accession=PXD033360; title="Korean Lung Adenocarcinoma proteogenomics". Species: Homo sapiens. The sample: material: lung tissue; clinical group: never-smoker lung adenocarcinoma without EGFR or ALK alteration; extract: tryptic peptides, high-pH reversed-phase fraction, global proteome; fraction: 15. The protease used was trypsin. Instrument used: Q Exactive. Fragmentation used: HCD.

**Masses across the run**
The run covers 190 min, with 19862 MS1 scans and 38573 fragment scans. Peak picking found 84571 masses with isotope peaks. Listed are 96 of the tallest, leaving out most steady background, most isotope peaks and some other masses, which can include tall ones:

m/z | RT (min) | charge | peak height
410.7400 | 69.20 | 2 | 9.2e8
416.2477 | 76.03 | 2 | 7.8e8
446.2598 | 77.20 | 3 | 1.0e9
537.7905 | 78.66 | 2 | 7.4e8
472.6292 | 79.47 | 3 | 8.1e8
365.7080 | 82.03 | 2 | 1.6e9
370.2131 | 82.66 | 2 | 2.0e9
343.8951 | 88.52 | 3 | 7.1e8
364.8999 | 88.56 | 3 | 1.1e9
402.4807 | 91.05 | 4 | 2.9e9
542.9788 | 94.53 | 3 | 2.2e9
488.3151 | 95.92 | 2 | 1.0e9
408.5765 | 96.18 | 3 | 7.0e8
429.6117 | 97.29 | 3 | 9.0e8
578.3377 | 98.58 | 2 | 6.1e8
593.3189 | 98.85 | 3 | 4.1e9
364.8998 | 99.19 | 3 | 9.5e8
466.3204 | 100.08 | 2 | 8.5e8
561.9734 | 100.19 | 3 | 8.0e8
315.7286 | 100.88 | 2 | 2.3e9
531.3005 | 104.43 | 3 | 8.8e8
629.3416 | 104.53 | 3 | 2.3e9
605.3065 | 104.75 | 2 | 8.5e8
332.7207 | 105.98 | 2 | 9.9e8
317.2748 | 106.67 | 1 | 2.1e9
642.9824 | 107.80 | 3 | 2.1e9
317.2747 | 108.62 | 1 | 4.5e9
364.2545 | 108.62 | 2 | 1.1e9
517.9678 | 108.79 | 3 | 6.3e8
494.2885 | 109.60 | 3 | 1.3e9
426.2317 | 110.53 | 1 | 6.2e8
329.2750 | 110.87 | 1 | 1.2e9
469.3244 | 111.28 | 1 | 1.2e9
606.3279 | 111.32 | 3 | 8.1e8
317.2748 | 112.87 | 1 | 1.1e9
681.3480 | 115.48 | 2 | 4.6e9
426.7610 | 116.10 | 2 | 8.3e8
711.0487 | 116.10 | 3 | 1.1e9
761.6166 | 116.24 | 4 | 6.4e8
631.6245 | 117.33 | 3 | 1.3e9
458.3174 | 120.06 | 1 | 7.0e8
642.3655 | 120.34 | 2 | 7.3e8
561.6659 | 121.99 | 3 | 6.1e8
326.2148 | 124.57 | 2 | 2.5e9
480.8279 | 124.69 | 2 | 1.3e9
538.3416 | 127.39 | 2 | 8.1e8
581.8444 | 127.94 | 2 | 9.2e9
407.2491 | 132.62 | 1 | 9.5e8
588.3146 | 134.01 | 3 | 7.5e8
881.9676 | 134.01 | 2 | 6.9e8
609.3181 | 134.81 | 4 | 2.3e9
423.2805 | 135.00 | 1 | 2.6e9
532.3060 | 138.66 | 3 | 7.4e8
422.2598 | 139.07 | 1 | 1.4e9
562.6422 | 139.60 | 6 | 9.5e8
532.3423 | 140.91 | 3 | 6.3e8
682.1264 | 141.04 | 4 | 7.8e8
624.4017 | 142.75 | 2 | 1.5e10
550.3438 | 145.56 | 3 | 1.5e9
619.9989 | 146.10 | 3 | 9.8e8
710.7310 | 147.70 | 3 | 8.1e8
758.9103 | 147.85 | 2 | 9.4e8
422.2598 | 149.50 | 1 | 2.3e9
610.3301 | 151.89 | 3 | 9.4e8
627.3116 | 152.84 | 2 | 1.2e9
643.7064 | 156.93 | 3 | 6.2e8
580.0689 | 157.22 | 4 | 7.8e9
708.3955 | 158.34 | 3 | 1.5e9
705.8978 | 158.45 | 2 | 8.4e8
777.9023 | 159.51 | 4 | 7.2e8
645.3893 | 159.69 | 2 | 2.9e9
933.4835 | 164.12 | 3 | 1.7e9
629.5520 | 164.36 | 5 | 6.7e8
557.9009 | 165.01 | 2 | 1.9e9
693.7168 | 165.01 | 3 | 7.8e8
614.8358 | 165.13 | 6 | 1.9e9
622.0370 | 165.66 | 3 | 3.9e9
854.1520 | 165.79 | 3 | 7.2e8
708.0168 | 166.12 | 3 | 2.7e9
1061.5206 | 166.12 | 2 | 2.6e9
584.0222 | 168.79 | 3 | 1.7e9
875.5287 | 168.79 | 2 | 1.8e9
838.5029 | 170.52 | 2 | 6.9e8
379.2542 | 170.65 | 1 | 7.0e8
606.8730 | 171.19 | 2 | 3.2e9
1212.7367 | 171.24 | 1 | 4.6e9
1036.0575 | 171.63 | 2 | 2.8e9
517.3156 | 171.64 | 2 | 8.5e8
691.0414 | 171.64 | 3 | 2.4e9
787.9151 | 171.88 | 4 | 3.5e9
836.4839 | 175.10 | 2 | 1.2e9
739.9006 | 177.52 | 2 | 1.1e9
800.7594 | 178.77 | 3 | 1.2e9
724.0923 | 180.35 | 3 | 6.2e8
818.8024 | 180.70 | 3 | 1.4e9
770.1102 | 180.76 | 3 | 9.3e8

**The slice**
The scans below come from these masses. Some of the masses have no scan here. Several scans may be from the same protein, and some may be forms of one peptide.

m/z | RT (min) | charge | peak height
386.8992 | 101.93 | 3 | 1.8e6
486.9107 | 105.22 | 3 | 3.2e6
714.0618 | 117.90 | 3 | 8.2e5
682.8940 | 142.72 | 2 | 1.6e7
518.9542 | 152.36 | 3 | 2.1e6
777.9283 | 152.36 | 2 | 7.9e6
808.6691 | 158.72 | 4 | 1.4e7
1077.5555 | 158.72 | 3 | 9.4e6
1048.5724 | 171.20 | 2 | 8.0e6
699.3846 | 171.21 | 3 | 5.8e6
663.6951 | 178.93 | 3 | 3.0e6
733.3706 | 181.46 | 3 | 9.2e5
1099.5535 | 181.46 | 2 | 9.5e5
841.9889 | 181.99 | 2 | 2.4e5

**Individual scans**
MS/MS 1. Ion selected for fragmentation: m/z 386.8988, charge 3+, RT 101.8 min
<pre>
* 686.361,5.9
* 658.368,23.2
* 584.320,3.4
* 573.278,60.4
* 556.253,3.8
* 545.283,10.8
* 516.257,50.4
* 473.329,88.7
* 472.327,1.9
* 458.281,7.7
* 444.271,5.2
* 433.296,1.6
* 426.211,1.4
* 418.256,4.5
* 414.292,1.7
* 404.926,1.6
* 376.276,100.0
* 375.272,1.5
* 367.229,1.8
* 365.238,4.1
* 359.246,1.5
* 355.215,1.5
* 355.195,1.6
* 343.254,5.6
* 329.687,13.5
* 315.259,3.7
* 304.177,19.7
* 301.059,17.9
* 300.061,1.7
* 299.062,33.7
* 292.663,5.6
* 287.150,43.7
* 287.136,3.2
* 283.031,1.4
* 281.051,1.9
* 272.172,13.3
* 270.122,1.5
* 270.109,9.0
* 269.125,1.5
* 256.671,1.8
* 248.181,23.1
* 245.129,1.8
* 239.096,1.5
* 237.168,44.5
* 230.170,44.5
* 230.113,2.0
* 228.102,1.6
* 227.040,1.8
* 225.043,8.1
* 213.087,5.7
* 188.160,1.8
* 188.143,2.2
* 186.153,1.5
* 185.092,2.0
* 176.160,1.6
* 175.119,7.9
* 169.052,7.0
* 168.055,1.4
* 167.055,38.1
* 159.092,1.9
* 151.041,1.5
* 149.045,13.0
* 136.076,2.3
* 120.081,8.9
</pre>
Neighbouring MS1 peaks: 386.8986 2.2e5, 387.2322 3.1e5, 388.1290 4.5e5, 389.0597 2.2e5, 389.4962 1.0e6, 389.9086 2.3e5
Call: FRPDGLPK(+229.16)
Estimated confidence: 0.98
Protein: Serum amyloid A-4 protein (SAA4, P35542)
Assignments:
120.081 F immonium
185.092 int(PD-CO)
213.087 int(PD)
230.170 whole tag
237.168 y2++
270.109 int(PDG)
287.150 b2-NH3+
304.177 b2+
359.246 y1-NH3+
376.276 y1+
426.211 int(RPDG)
473.329 y2+
516.257 b4+
545.283 a5+
556.253 b5-NH3+
573.278 b5+
658.368 a6+
686.361 b6+

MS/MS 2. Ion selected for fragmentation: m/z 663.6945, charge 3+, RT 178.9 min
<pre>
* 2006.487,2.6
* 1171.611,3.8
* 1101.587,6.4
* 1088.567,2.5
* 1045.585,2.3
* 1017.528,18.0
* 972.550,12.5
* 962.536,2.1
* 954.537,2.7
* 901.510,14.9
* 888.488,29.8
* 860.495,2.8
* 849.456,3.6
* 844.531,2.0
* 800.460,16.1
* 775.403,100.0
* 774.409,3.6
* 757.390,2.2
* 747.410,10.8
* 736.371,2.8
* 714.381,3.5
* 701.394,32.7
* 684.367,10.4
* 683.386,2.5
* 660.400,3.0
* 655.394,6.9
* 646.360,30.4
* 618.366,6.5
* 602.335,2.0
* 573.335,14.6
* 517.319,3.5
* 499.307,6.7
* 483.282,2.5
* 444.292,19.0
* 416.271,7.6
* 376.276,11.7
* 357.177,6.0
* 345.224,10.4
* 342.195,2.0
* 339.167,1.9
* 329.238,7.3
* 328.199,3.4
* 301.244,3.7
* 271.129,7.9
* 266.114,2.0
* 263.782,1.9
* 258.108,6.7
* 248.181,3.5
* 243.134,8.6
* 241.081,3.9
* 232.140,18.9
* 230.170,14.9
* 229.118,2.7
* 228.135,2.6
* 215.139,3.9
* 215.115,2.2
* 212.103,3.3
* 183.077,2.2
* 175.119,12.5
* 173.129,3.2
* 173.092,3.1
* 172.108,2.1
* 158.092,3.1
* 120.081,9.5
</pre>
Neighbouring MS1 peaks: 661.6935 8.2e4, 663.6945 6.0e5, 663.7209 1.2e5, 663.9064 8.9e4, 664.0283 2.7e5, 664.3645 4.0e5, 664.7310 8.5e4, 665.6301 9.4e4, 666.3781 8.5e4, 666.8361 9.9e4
Call: (+229.16)-VSTEELEATVQEVLGR
Estimated confidence: 0.99
Protein: Small integral membrane protein 22 (SMIM22, K7EJ46)
Assignments:
158.092 y1-NH3+
173.092 int(AT)
175.119 y1+
215.115 y2-NH3+
215.139 int(EL-CO)
228.135 int(VQ)
229.118 int(EV)
230.170 whole tag
232.140 y2+
243.134 int(EL)
258.108 int(QE)
301.244 a1+
328.199 y3-NH3+
329.238 b1+
339.167 int(VQE-H2O)
342.195 y6-H2O++
345.224 y3+
357.177 int(VQE)
416.271 b2+
444.292 y4+
499.307 b3-H2O+
517.319 b3+
573.335 y5+
618.366 a4+
646.360 b4+
683.386 y6-H2O+
684.367 y6-NH3+
701.394 y6+
747.410 a5+
757.390 b5-H2O+
775.403 b5+
800.460 y7+
860.495 a6+
888.488 b6+
901.510 y8+
954.537 y9-H2O+
972.550 y9+
1017.528 b7+
1088.567 b8+
1101.587 y10+
1171.611 b9-H2O+

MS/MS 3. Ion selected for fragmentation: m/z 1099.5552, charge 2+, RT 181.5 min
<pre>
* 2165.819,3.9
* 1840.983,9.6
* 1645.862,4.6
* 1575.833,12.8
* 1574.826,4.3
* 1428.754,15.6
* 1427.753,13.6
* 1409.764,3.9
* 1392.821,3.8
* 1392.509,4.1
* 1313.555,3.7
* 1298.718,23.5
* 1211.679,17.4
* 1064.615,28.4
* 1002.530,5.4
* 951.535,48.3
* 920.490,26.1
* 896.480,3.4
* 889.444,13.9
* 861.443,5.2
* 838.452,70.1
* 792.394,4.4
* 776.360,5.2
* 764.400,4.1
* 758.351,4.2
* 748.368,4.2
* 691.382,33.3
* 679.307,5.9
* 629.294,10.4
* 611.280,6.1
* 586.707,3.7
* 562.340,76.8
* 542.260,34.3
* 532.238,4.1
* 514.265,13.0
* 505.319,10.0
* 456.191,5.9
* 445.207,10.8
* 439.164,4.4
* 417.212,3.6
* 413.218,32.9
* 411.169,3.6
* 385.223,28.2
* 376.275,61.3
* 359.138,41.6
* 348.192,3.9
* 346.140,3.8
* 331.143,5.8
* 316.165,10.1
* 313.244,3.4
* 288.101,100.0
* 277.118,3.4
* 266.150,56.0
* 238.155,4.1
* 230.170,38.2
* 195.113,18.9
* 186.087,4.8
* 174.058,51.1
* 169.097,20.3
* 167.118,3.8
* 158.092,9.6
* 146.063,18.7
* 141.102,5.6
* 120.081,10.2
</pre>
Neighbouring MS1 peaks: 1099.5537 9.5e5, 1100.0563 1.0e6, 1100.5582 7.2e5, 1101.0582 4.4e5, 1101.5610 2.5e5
Call: (+42.01)-MNAPPAFESFLLFEGEK(+229.16)
Estimated confidence: 0.99
Protein: DNA-directed RNA polymerase II subunit RPB11-b2 (POLR2J3, Q9H1A7) (or a close relative)
Assignments:
120.081 F immonium
141.102 int(AP-CO)
146.063 a1+
158.092 int(NA-CO)
167.118 int(PP-CO)
169.097 int(AP)
174.058 b1+
186.087 int(NA)
195.113 int(PP)
230.170 whole tag
266.150 int(APP)
277.118 int(FE)
288.101 b2+
316.165 int(PAF)
331.143 a3+
348.192 int(SFL)
359.138 b3+
376.275 y1+
413.218 int(PPAF)
439.164 b4-NH3+
445.207 int(PAFE)
456.191 b4+
505.319 y2+
532.238 int(PAFES)
542.260 int(PPAFE)
562.340 y3+
629.294 int(PPAFES)
679.307 int(PAFESF)
691.382 y4+
838.452 y5+
920.490 y14++
951.535 y6+
1064.615 y7+
1211.679 y8+
1298.718 y9+
1427.753 y10+
1428.754 y10+ iso1
1574.826 y11+
1645.862 y12+

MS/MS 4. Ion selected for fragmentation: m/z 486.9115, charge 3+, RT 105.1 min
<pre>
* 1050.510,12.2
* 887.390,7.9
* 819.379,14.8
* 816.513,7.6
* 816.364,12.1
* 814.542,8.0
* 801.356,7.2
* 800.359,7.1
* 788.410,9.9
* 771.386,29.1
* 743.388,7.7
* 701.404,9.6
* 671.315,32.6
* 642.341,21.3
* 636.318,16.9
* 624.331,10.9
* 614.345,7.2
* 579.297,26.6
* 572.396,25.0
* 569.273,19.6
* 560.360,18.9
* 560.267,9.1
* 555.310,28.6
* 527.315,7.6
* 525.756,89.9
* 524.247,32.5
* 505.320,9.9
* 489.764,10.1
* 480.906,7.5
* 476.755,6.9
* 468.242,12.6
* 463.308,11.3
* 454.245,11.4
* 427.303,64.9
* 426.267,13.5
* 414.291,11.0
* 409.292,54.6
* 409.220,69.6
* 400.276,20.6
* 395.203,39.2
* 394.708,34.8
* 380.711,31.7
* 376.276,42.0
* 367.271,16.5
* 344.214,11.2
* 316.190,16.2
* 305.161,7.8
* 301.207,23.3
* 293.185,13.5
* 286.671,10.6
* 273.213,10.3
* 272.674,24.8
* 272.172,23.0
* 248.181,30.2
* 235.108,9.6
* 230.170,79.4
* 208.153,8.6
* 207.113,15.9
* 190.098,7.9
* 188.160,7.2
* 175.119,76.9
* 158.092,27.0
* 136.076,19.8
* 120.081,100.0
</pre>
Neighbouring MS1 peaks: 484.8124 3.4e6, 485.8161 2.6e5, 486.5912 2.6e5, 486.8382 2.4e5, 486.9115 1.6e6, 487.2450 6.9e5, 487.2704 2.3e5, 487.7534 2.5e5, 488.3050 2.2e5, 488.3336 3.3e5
Call: (+229.16)-RGESEFDSFR
Estimated confidence: 0.99
Protein: 3'-5' RNA helicase YTHDC2 (YTHDC2, Q9H6S0)
Assignments:
120.081 F immonium
158.092 y1-NH3+
175.119 y1+
207.113 int(SF-CO)
230.170 whole tag
235.108 int(SF)
286.671 b3++
305.161 y2-NH3+
394.708 b5++
409.220 y3+
426.267 b2-NH3+
468.242 b6++
480.906 precursor-H2O+++
524.247 y4+
525.756 b7++
555.310 b3-NH3+
560.267 b8-H2O++
569.273 b8++
642.341 b4-NH3+
671.315 y5+
771.386 b5-NH3+
788.410 b5+
800.359 y6+
801.356 y6+ iso1
887.390 y7+
1050.510 b7+

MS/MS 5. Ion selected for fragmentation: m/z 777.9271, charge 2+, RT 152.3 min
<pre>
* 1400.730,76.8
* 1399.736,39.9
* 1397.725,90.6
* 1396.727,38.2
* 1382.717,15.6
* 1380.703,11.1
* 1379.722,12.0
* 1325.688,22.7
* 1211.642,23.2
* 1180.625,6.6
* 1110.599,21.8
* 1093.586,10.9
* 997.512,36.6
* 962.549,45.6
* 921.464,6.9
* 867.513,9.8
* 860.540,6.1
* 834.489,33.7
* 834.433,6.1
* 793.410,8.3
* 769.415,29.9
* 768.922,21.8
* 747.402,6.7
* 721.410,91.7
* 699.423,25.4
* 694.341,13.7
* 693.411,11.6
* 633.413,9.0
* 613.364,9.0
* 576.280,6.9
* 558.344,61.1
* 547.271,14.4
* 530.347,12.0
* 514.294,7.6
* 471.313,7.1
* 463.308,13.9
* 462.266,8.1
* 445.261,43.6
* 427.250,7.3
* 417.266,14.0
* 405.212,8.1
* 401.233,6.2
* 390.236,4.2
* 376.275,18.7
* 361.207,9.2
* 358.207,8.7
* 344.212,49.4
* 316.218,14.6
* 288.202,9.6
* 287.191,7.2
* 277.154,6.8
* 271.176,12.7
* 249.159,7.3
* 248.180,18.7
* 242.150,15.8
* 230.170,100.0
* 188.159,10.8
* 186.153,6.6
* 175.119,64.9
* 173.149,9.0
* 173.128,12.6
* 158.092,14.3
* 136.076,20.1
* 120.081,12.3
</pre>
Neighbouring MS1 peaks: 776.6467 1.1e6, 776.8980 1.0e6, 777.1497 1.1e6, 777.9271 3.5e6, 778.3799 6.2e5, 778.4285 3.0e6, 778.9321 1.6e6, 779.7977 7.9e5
Call: (+229.16)-NTLYLQMSSLR
Estimated confidence: 0.99
Protein: Immunoglobulin heavy variable 3-64D (IGHV3-64D, A0A0J9YX35)
Assignments:
136.076 Y immonium
158.092 y1-NH3+
175.119 y1+
230.170 whole tag
242.150 int(LQ)
249.159 int(LY-CO)
271.176 y2-NH3+
277.154 int(LY)
288.202 y2+
316.218 a1+
344.212 b1+
358.207 y3-NH3+
390.236 int(LYL)
405.212 int(YLQ)
417.266 a2+
427.250 b2-H2O+
445.261 b2+
462.266 y4+
530.347 a3+
558.344 b3+
576.280 y5-NH3+
693.411 a4+
721.410 b4+
768.922 precursor-H2O++
769.415 precursor-NH3++
834.489 b5+
962.549 b6+
997.512 y8+
1093.586 b7+
1110.599 y9+
1180.625 b8+
1211.642 y10+

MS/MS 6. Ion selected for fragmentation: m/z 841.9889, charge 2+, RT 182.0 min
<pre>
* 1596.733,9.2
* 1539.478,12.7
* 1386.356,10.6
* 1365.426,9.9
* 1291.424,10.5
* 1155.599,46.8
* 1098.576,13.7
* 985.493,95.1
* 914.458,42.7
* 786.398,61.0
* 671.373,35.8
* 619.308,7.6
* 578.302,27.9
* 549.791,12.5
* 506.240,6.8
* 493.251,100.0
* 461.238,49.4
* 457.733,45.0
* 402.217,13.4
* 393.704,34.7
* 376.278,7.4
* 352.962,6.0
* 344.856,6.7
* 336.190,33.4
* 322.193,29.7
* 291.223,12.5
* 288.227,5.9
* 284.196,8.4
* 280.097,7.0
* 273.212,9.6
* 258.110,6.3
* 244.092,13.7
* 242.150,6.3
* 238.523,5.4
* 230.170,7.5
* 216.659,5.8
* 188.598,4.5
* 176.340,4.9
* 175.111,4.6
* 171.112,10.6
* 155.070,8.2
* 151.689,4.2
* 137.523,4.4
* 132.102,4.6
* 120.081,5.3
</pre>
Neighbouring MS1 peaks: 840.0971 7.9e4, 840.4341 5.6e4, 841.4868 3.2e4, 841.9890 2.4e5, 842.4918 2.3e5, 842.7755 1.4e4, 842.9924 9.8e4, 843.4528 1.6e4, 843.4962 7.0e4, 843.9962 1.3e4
Call: (+229.16)-AC(+57.02)PLDQAIGLLVAI
Estimated confidence: 0.99
Protein: Protein S100-A6 (S100A6, P06703)
Assignments:
132.102 y1+
171.112 int(IG)
230.170 whole tag
242.150 int(AIG)
244.092 int(DQ)
273.212 a1+
284.196 y3-H2O+
461.238 b2+
671.373 b4+
786.398 b5+
914.458 b6+
985.493 b7+
1098.576 b8+
1155.599 b9+

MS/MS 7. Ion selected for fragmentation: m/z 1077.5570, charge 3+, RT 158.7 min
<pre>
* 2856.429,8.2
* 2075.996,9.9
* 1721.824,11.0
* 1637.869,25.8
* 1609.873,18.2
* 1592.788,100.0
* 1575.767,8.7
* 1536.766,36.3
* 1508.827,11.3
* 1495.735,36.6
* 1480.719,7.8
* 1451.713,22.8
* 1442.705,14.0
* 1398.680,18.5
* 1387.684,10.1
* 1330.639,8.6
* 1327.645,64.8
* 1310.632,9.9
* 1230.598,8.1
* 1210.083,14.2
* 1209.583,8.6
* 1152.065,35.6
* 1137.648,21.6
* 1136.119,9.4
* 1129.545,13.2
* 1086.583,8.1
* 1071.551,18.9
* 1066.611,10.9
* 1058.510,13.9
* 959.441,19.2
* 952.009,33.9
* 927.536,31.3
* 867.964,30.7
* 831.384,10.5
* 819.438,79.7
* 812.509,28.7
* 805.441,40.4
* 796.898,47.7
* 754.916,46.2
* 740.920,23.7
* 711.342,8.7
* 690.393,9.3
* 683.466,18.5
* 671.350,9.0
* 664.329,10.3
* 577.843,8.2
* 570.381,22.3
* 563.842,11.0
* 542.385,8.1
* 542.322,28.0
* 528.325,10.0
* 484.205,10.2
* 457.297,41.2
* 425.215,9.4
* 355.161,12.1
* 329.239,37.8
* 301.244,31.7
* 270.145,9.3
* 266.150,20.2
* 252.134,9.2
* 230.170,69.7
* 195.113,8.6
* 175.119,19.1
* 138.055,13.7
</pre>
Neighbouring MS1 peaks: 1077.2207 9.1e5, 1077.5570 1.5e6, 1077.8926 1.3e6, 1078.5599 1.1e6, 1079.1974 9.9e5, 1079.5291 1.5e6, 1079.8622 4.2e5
Call: (+229.16)-VQLLEDRAPGAEEPPAPTAVQC(+57.02)FVYSR with an M+1 precursor
Estimated confidence: 0.99
Protein: Gamma-glutamylaminecyclotransferase (GGACT, Q9BVM4)
Assignments:
175.119 y1+
195.113 int(PP)
230.170 whole tag
252.134 int(APT-H2O)
266.150 int(PPA)
270.145 int(APT)
301.244 a1+
329.239 b1+
355.161 int(PGAE)
425.215 y3+
457.297 b2+
484.205 int(PGAEE)
542.322 b7++
542.385 a3+
570.381 b3+
577.843 b8++
664.329 y11++
671.350 y5+
683.466 b4+
690.393 b11++
754.916 b12++
796.898 y14++
812.509 b5+
819.438 b13++
831.384 y6+
867.964 b14++
927.536 b6+
952.009 b16++
959.441 y7+
1058.510 y8+
1066.611 b7-NH3+
1071.551 precursor-NH3+++
1086.583 b19++
1129.545 y9+
1136.119 b20++
1137.648 b8-NH3+
1152.065 y21++
1209.583 y22++
1210.083 y22++ iso1
1230.598 y10+
1327.645 y11+
1330.639 y24++
1398.680 y12+
1442.705 y26-NH3++
1495.735 y13+
1508.827 b12+
1575.767 y14-NH3+
1592.788 y14+
1609.873 a13+
1637.869 b13+
1721.824 y15+
2075.996 y19+

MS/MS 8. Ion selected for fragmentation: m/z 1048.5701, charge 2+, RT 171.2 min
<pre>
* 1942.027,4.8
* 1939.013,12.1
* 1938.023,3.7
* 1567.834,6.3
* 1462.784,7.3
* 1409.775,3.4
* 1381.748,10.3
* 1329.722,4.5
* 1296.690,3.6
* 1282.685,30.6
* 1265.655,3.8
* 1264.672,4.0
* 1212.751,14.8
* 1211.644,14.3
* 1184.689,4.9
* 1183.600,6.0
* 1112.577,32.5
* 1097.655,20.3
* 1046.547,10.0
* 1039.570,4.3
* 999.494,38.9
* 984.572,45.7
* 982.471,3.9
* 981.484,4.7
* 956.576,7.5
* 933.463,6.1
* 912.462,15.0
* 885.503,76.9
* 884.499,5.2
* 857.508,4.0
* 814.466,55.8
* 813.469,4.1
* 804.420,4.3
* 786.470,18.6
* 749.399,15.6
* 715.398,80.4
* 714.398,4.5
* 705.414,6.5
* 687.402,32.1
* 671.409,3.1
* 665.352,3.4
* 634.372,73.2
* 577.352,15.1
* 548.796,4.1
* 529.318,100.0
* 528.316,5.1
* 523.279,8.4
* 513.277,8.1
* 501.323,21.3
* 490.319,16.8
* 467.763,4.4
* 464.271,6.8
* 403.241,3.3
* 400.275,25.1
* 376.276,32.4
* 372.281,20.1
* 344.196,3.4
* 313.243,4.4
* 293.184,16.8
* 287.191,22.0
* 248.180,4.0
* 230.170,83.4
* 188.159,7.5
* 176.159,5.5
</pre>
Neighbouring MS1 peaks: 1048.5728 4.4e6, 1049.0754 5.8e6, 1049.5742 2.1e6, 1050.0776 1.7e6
Call: (+229.16)-GLEWVAVISYDGSNK(+229.16)
Estimated confidence: 0.99
Protein: Immunoglobulin heavy variable 3-30-3 (IGHV3-30-3, P0DP02) (or a close relative)
Assignments:
230.170 whole tag
287.191 b1+
372.281 a2+
376.276 y1+
400.275 b2+
490.319 y2+
501.323 a3+
529.318 b3+
577.352 y3+
634.372 y4+
687.402 a4+
715.398 b4+
749.399 y5+
786.470 a5+
814.466 b5+
857.508 a6+
885.503 b6+
912.462 y6+
956.576 a7+
981.484 y7-H2O+
982.471 y7-NH3+
984.572 b7+
999.494 y7+
1039.570 precursor-H2O++
1097.655 b8+
1112.577 y8+
1184.689 b9+
1211.644 y9+
1264.672 y10-H2O+
1265.655 y10-NH3+
1282.685 y10+
1381.748 y11+
1462.784 b11+
1567.834 y12+

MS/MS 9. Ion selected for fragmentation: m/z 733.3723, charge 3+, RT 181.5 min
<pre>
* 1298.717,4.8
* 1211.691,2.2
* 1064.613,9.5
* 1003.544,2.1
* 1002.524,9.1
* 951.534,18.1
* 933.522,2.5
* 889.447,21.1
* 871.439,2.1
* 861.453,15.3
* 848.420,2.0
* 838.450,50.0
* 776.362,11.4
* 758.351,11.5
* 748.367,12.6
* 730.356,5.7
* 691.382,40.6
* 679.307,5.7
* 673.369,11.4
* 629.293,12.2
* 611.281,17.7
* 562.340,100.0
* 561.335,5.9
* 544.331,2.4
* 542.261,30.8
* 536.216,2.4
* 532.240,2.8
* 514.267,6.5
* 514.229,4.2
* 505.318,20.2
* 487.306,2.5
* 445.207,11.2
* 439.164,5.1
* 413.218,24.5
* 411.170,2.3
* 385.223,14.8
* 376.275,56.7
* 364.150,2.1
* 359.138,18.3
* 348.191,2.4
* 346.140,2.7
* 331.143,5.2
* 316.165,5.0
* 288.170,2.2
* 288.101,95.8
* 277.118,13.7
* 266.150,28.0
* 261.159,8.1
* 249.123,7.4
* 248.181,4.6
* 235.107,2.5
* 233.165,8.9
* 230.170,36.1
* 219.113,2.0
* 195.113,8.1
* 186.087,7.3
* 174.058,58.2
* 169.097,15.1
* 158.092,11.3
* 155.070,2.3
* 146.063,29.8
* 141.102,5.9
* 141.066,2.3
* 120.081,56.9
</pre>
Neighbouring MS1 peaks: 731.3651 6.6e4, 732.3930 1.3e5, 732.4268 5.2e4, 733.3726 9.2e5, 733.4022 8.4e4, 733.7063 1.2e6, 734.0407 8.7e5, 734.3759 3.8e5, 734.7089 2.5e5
The same neutral mass as scan 3, at another charge and at about the same time. Recurring here: scan 3's y2+, y3+, y4+, y5+, y6+, y7+, y8+ and y9+.
Call: (+42.01)-MNAPPAFESFLLFEGEK(+229.16)
Estimated confidence: 0.99
Protein: DNA-directed RNA polymerase II subunit RPB11-b2 (POLR2J3, Q9H1A7) (or a close relative)
Assignments:
120.081 F immonium
141.102 int(AP-CO)
146.063 a1+
158.092 int(NA-CO)
169.097 int(AP)
174.058 b1+
186.087 int(NA)
195.113 int(PP)
219.113 int(AF)
230.170 whole tag
233.165 int(FL-CO)
235.107 int(SF)
249.123 int(FE-CO)
261.159 int(FL)
266.150 int(APP)
277.118 int(FE)
288.101 b2+
316.165 int(PAF)
331.143 a3+
346.140 int(FES-H2O)
348.191 int(SFL)
359.138 b3+
364.150 int(FES)
376.275 y1+
413.218 int(PPAF)
439.164 b4-NH3+
445.207 int(PAFE)
487.306 y2-H2O+
505.318 y2+
532.240 int(PAFES)
536.216 b5-NH3+
542.261 int(PPAFE)
544.331 y3-H2O+
562.340 y3+
629.293 int(PPAFES)
673.369 y4-H2O+
679.307 int(PAFESF)
691.382 y4+
838.450 y5+
933.522 y6-H2O+
951.534 y6+
1064.613 y7+
1211.691 y8+
1298.717 y9+

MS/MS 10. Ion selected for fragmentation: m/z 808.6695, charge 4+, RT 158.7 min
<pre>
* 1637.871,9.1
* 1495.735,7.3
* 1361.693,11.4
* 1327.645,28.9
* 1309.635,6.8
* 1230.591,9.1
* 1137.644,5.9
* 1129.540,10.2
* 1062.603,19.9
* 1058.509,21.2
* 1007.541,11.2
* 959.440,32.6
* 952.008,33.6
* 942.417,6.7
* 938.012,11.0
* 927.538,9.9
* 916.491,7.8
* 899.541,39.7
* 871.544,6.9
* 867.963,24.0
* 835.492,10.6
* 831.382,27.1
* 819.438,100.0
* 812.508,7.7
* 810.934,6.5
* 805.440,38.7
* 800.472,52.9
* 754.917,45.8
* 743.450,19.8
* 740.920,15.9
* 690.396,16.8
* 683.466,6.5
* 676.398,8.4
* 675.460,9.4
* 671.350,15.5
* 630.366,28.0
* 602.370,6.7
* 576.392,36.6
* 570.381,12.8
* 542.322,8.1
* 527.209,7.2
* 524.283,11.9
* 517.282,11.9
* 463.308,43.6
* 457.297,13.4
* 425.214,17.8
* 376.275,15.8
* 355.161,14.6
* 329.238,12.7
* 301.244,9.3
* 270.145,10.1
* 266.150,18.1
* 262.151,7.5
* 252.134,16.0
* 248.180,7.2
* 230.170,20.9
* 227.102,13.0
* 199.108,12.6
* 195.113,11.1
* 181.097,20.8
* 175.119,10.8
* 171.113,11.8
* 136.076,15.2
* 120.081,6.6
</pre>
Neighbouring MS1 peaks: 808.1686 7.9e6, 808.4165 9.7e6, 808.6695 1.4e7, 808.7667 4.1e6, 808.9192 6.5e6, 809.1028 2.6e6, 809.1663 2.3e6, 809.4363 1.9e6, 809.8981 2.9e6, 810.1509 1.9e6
Call: (+229.16)-VQLLEDRAPGAEEPPAPTAVQC(+57.02)FVYSR with an M+2 precursor
Estimated confidence: 0.99
Protein: Gamma-glutamylaminecyclotransferase (GGACT, Q9BVM4)
Assignments:
120.081 F immonium
136.076 Y immonium
171.113 int(AV)
175.119 y1+
181.097 int(PT-H2O)
195.113 int(PP)
199.108 int(PT)
227.102 int(EP)
230.170 whole tag
252.134 int(APT-H2O)
262.151 y2+
266.150 int(PPA)
270.145 int(APT)
301.244 a1+
329.238 b1+
355.161 int(PGAE)
425.214 y3+
457.297 b2+
524.283 y4+
542.322 b7++
570.381 b3+
671.350 y5+
683.466 b4+
690.396 b11++
754.917 b12++
812.508 b5+
819.438 b13++
831.382 y6+
867.963 b14++
899.541 a6+
916.491 b15++
927.538 b6+
942.417 y7-NH3+
952.008 b16++
959.440 y7+
1058.509 y8+
1129.540 y9+
1137.644 b8-NH3+
1230.591 y10+
1309.635 y11-H2O+
1327.645 y11+
1495.735 y13+
1637.871 b13+

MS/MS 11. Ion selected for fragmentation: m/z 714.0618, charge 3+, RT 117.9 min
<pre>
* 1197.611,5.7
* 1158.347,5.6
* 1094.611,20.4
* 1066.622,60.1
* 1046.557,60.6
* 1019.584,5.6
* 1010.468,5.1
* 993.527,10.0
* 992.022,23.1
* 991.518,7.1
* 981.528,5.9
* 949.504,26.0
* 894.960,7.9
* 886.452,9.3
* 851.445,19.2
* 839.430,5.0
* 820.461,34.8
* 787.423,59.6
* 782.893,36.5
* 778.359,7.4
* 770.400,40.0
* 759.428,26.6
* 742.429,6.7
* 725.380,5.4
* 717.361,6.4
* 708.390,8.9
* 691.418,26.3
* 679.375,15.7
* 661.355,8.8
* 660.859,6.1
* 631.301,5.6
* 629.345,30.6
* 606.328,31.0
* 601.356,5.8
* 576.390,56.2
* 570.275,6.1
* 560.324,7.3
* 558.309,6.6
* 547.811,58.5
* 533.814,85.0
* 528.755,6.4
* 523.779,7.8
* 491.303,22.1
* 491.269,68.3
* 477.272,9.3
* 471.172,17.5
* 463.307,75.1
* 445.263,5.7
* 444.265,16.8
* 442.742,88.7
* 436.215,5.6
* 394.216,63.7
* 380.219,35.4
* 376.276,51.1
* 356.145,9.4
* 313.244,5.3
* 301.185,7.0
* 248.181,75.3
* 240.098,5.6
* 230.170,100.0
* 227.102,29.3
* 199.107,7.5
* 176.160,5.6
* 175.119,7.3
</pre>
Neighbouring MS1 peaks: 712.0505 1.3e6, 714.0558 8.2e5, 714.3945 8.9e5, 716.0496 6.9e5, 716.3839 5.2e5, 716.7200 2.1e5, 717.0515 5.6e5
Call: (+229.16)-QSRGEPPLPEEDLSK(+229.16)
Estimated confidence: 0.98
Protein: Eukaryotic translation initiation factor 3 subunit H (EIF3H, O15372)
Assignments:
199.107 int(EP-CO)
227.102 int(EP)
230.170 whole tag
301.185 b3++
356.145 int(PEE)
376.276 y1+
394.216 b5++
442.742 b6++
445.263 b2+
463.307 y2+
471.172 int(PEED)
491.269 b7++
523.779 y7++
547.811 b8++
576.390 y3+
601.356 b3+
660.859 b10++
661.355 b10++ iso1
691.418 y4+
708.390 precursor-NH3+++
725.380 b11++
759.428 a5+
782.893 b12++
787.423 b5+
820.461 y5+
839.430 b13++
949.504 y6+
981.528 b7+
1046.557 y7+
1066.622 a8+
1094.611 b8+

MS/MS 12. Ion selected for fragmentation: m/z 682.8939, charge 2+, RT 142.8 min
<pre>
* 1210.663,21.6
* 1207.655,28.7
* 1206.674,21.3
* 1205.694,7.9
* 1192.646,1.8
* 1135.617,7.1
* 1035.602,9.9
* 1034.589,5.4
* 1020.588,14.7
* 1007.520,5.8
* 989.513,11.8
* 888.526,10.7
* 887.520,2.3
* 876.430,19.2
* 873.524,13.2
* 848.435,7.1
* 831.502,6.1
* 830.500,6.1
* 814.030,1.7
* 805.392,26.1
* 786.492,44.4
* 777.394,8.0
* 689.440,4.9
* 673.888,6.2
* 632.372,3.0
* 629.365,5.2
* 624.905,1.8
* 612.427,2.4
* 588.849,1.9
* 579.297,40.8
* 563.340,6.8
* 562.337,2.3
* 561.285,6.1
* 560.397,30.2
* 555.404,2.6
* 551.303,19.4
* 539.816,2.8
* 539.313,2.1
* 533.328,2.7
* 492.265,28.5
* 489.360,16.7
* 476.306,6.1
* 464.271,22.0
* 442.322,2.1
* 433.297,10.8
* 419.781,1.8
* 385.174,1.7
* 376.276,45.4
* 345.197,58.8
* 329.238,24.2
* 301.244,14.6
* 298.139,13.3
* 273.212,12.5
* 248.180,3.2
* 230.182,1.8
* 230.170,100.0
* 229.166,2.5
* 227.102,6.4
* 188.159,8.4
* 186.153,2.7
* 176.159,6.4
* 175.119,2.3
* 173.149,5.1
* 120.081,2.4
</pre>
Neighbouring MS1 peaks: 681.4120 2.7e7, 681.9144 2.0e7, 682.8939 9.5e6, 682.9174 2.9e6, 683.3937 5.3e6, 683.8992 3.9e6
Call: (+229.16)-DFSPEALK(+229.16)
Estimated confidence: 0.99
Protein: Eukaryotic translation initiation factor 3 subunit H (EIF3H, O15372)
Assignments:
120.081 F immonium
227.102 int(PE)
230.170 whole tag
298.139 int(PEA)
345.197 b1+
376.276 y1+
385.174 int(SPEA)
464.271 a2+
489.360 y2+
492.265 b2+
551.303 a3+
560.397 y3+
561.285 b3-H2O+
579.297 b3+
673.888 precursor-H2O++
689.440 y4+
777.394 a5+
786.492 y5+
805.392 b5+
848.435 a6+
873.524 y6+
876.430 b6+
989.513 b7+
1020.588 y7+

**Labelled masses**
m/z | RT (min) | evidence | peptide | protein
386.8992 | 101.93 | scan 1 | FRPDGLPK(+229.16) | SAA4
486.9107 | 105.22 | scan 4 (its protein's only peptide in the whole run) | (+229.16)-RGESEFDSFR | YTHDC2 (rests on one peptide)
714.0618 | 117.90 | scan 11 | (+229.16)-QSRGEPPLPEEDLSK(+229.16) | EIF3H
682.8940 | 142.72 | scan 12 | (+229.16)-DFSPEALK(+229.16) | EIF3H
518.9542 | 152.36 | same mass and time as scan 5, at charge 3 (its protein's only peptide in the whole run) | (+229.16)-NTLYLQMSSLR | IGHV3-64D (rests on one peptide)
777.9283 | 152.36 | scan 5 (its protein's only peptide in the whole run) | (+229.16)-NTLYLQMSSLR | IGHV3-64D (rests on one peptide)
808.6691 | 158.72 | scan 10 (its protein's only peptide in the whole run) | (+229.16)-VQLLEDRAPGAEEPPAPTAVQC(+57.02)FVYSR with an M+2 precursor | GGACT (rests on one peptide)
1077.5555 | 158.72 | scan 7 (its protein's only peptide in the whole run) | (+229.16)-VQLLEDRAPGAEEPPAPTAVQC(+57.02)FVYSR with an M+1 precursor | GGACT (rests on one peptide)
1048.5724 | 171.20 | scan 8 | (+229.16)-GLEWVAVISYDGSNK(+229.16) | IGHV3-30-3 (or a close relative)
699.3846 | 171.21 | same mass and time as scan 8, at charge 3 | (+229.16)-GLEWVAVISYDGSNK(+229.16) | IGHV3-30-3 (or a close relative)
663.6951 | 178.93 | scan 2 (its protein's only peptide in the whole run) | (+229.16)-VSTEELEATVQEVLGR | SMIM22 (rests on one peptide)
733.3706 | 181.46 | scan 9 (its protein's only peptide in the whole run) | (+42.01)-MNAPPAFESFLLFEGEK(+229.16) | POLR2J3 (or a close relative) (rests on one peptide)
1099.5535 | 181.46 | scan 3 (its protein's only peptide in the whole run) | (+42.01)-MNAPPAFESFLLFEGEK(+229.16) | POLR2J3 (or a close relative) (rests on one peptide)
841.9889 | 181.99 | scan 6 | (+229.16)-AC(+57.02)PLDQAIGLLVAI | S100A6

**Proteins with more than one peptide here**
- Scans 11 and 12: 2 peptides of Eukaryotic translation initiation factor 3 subunit H (EIF3H, O15372). These scans cover residues 181-188 and 289-303 of its 352 residues.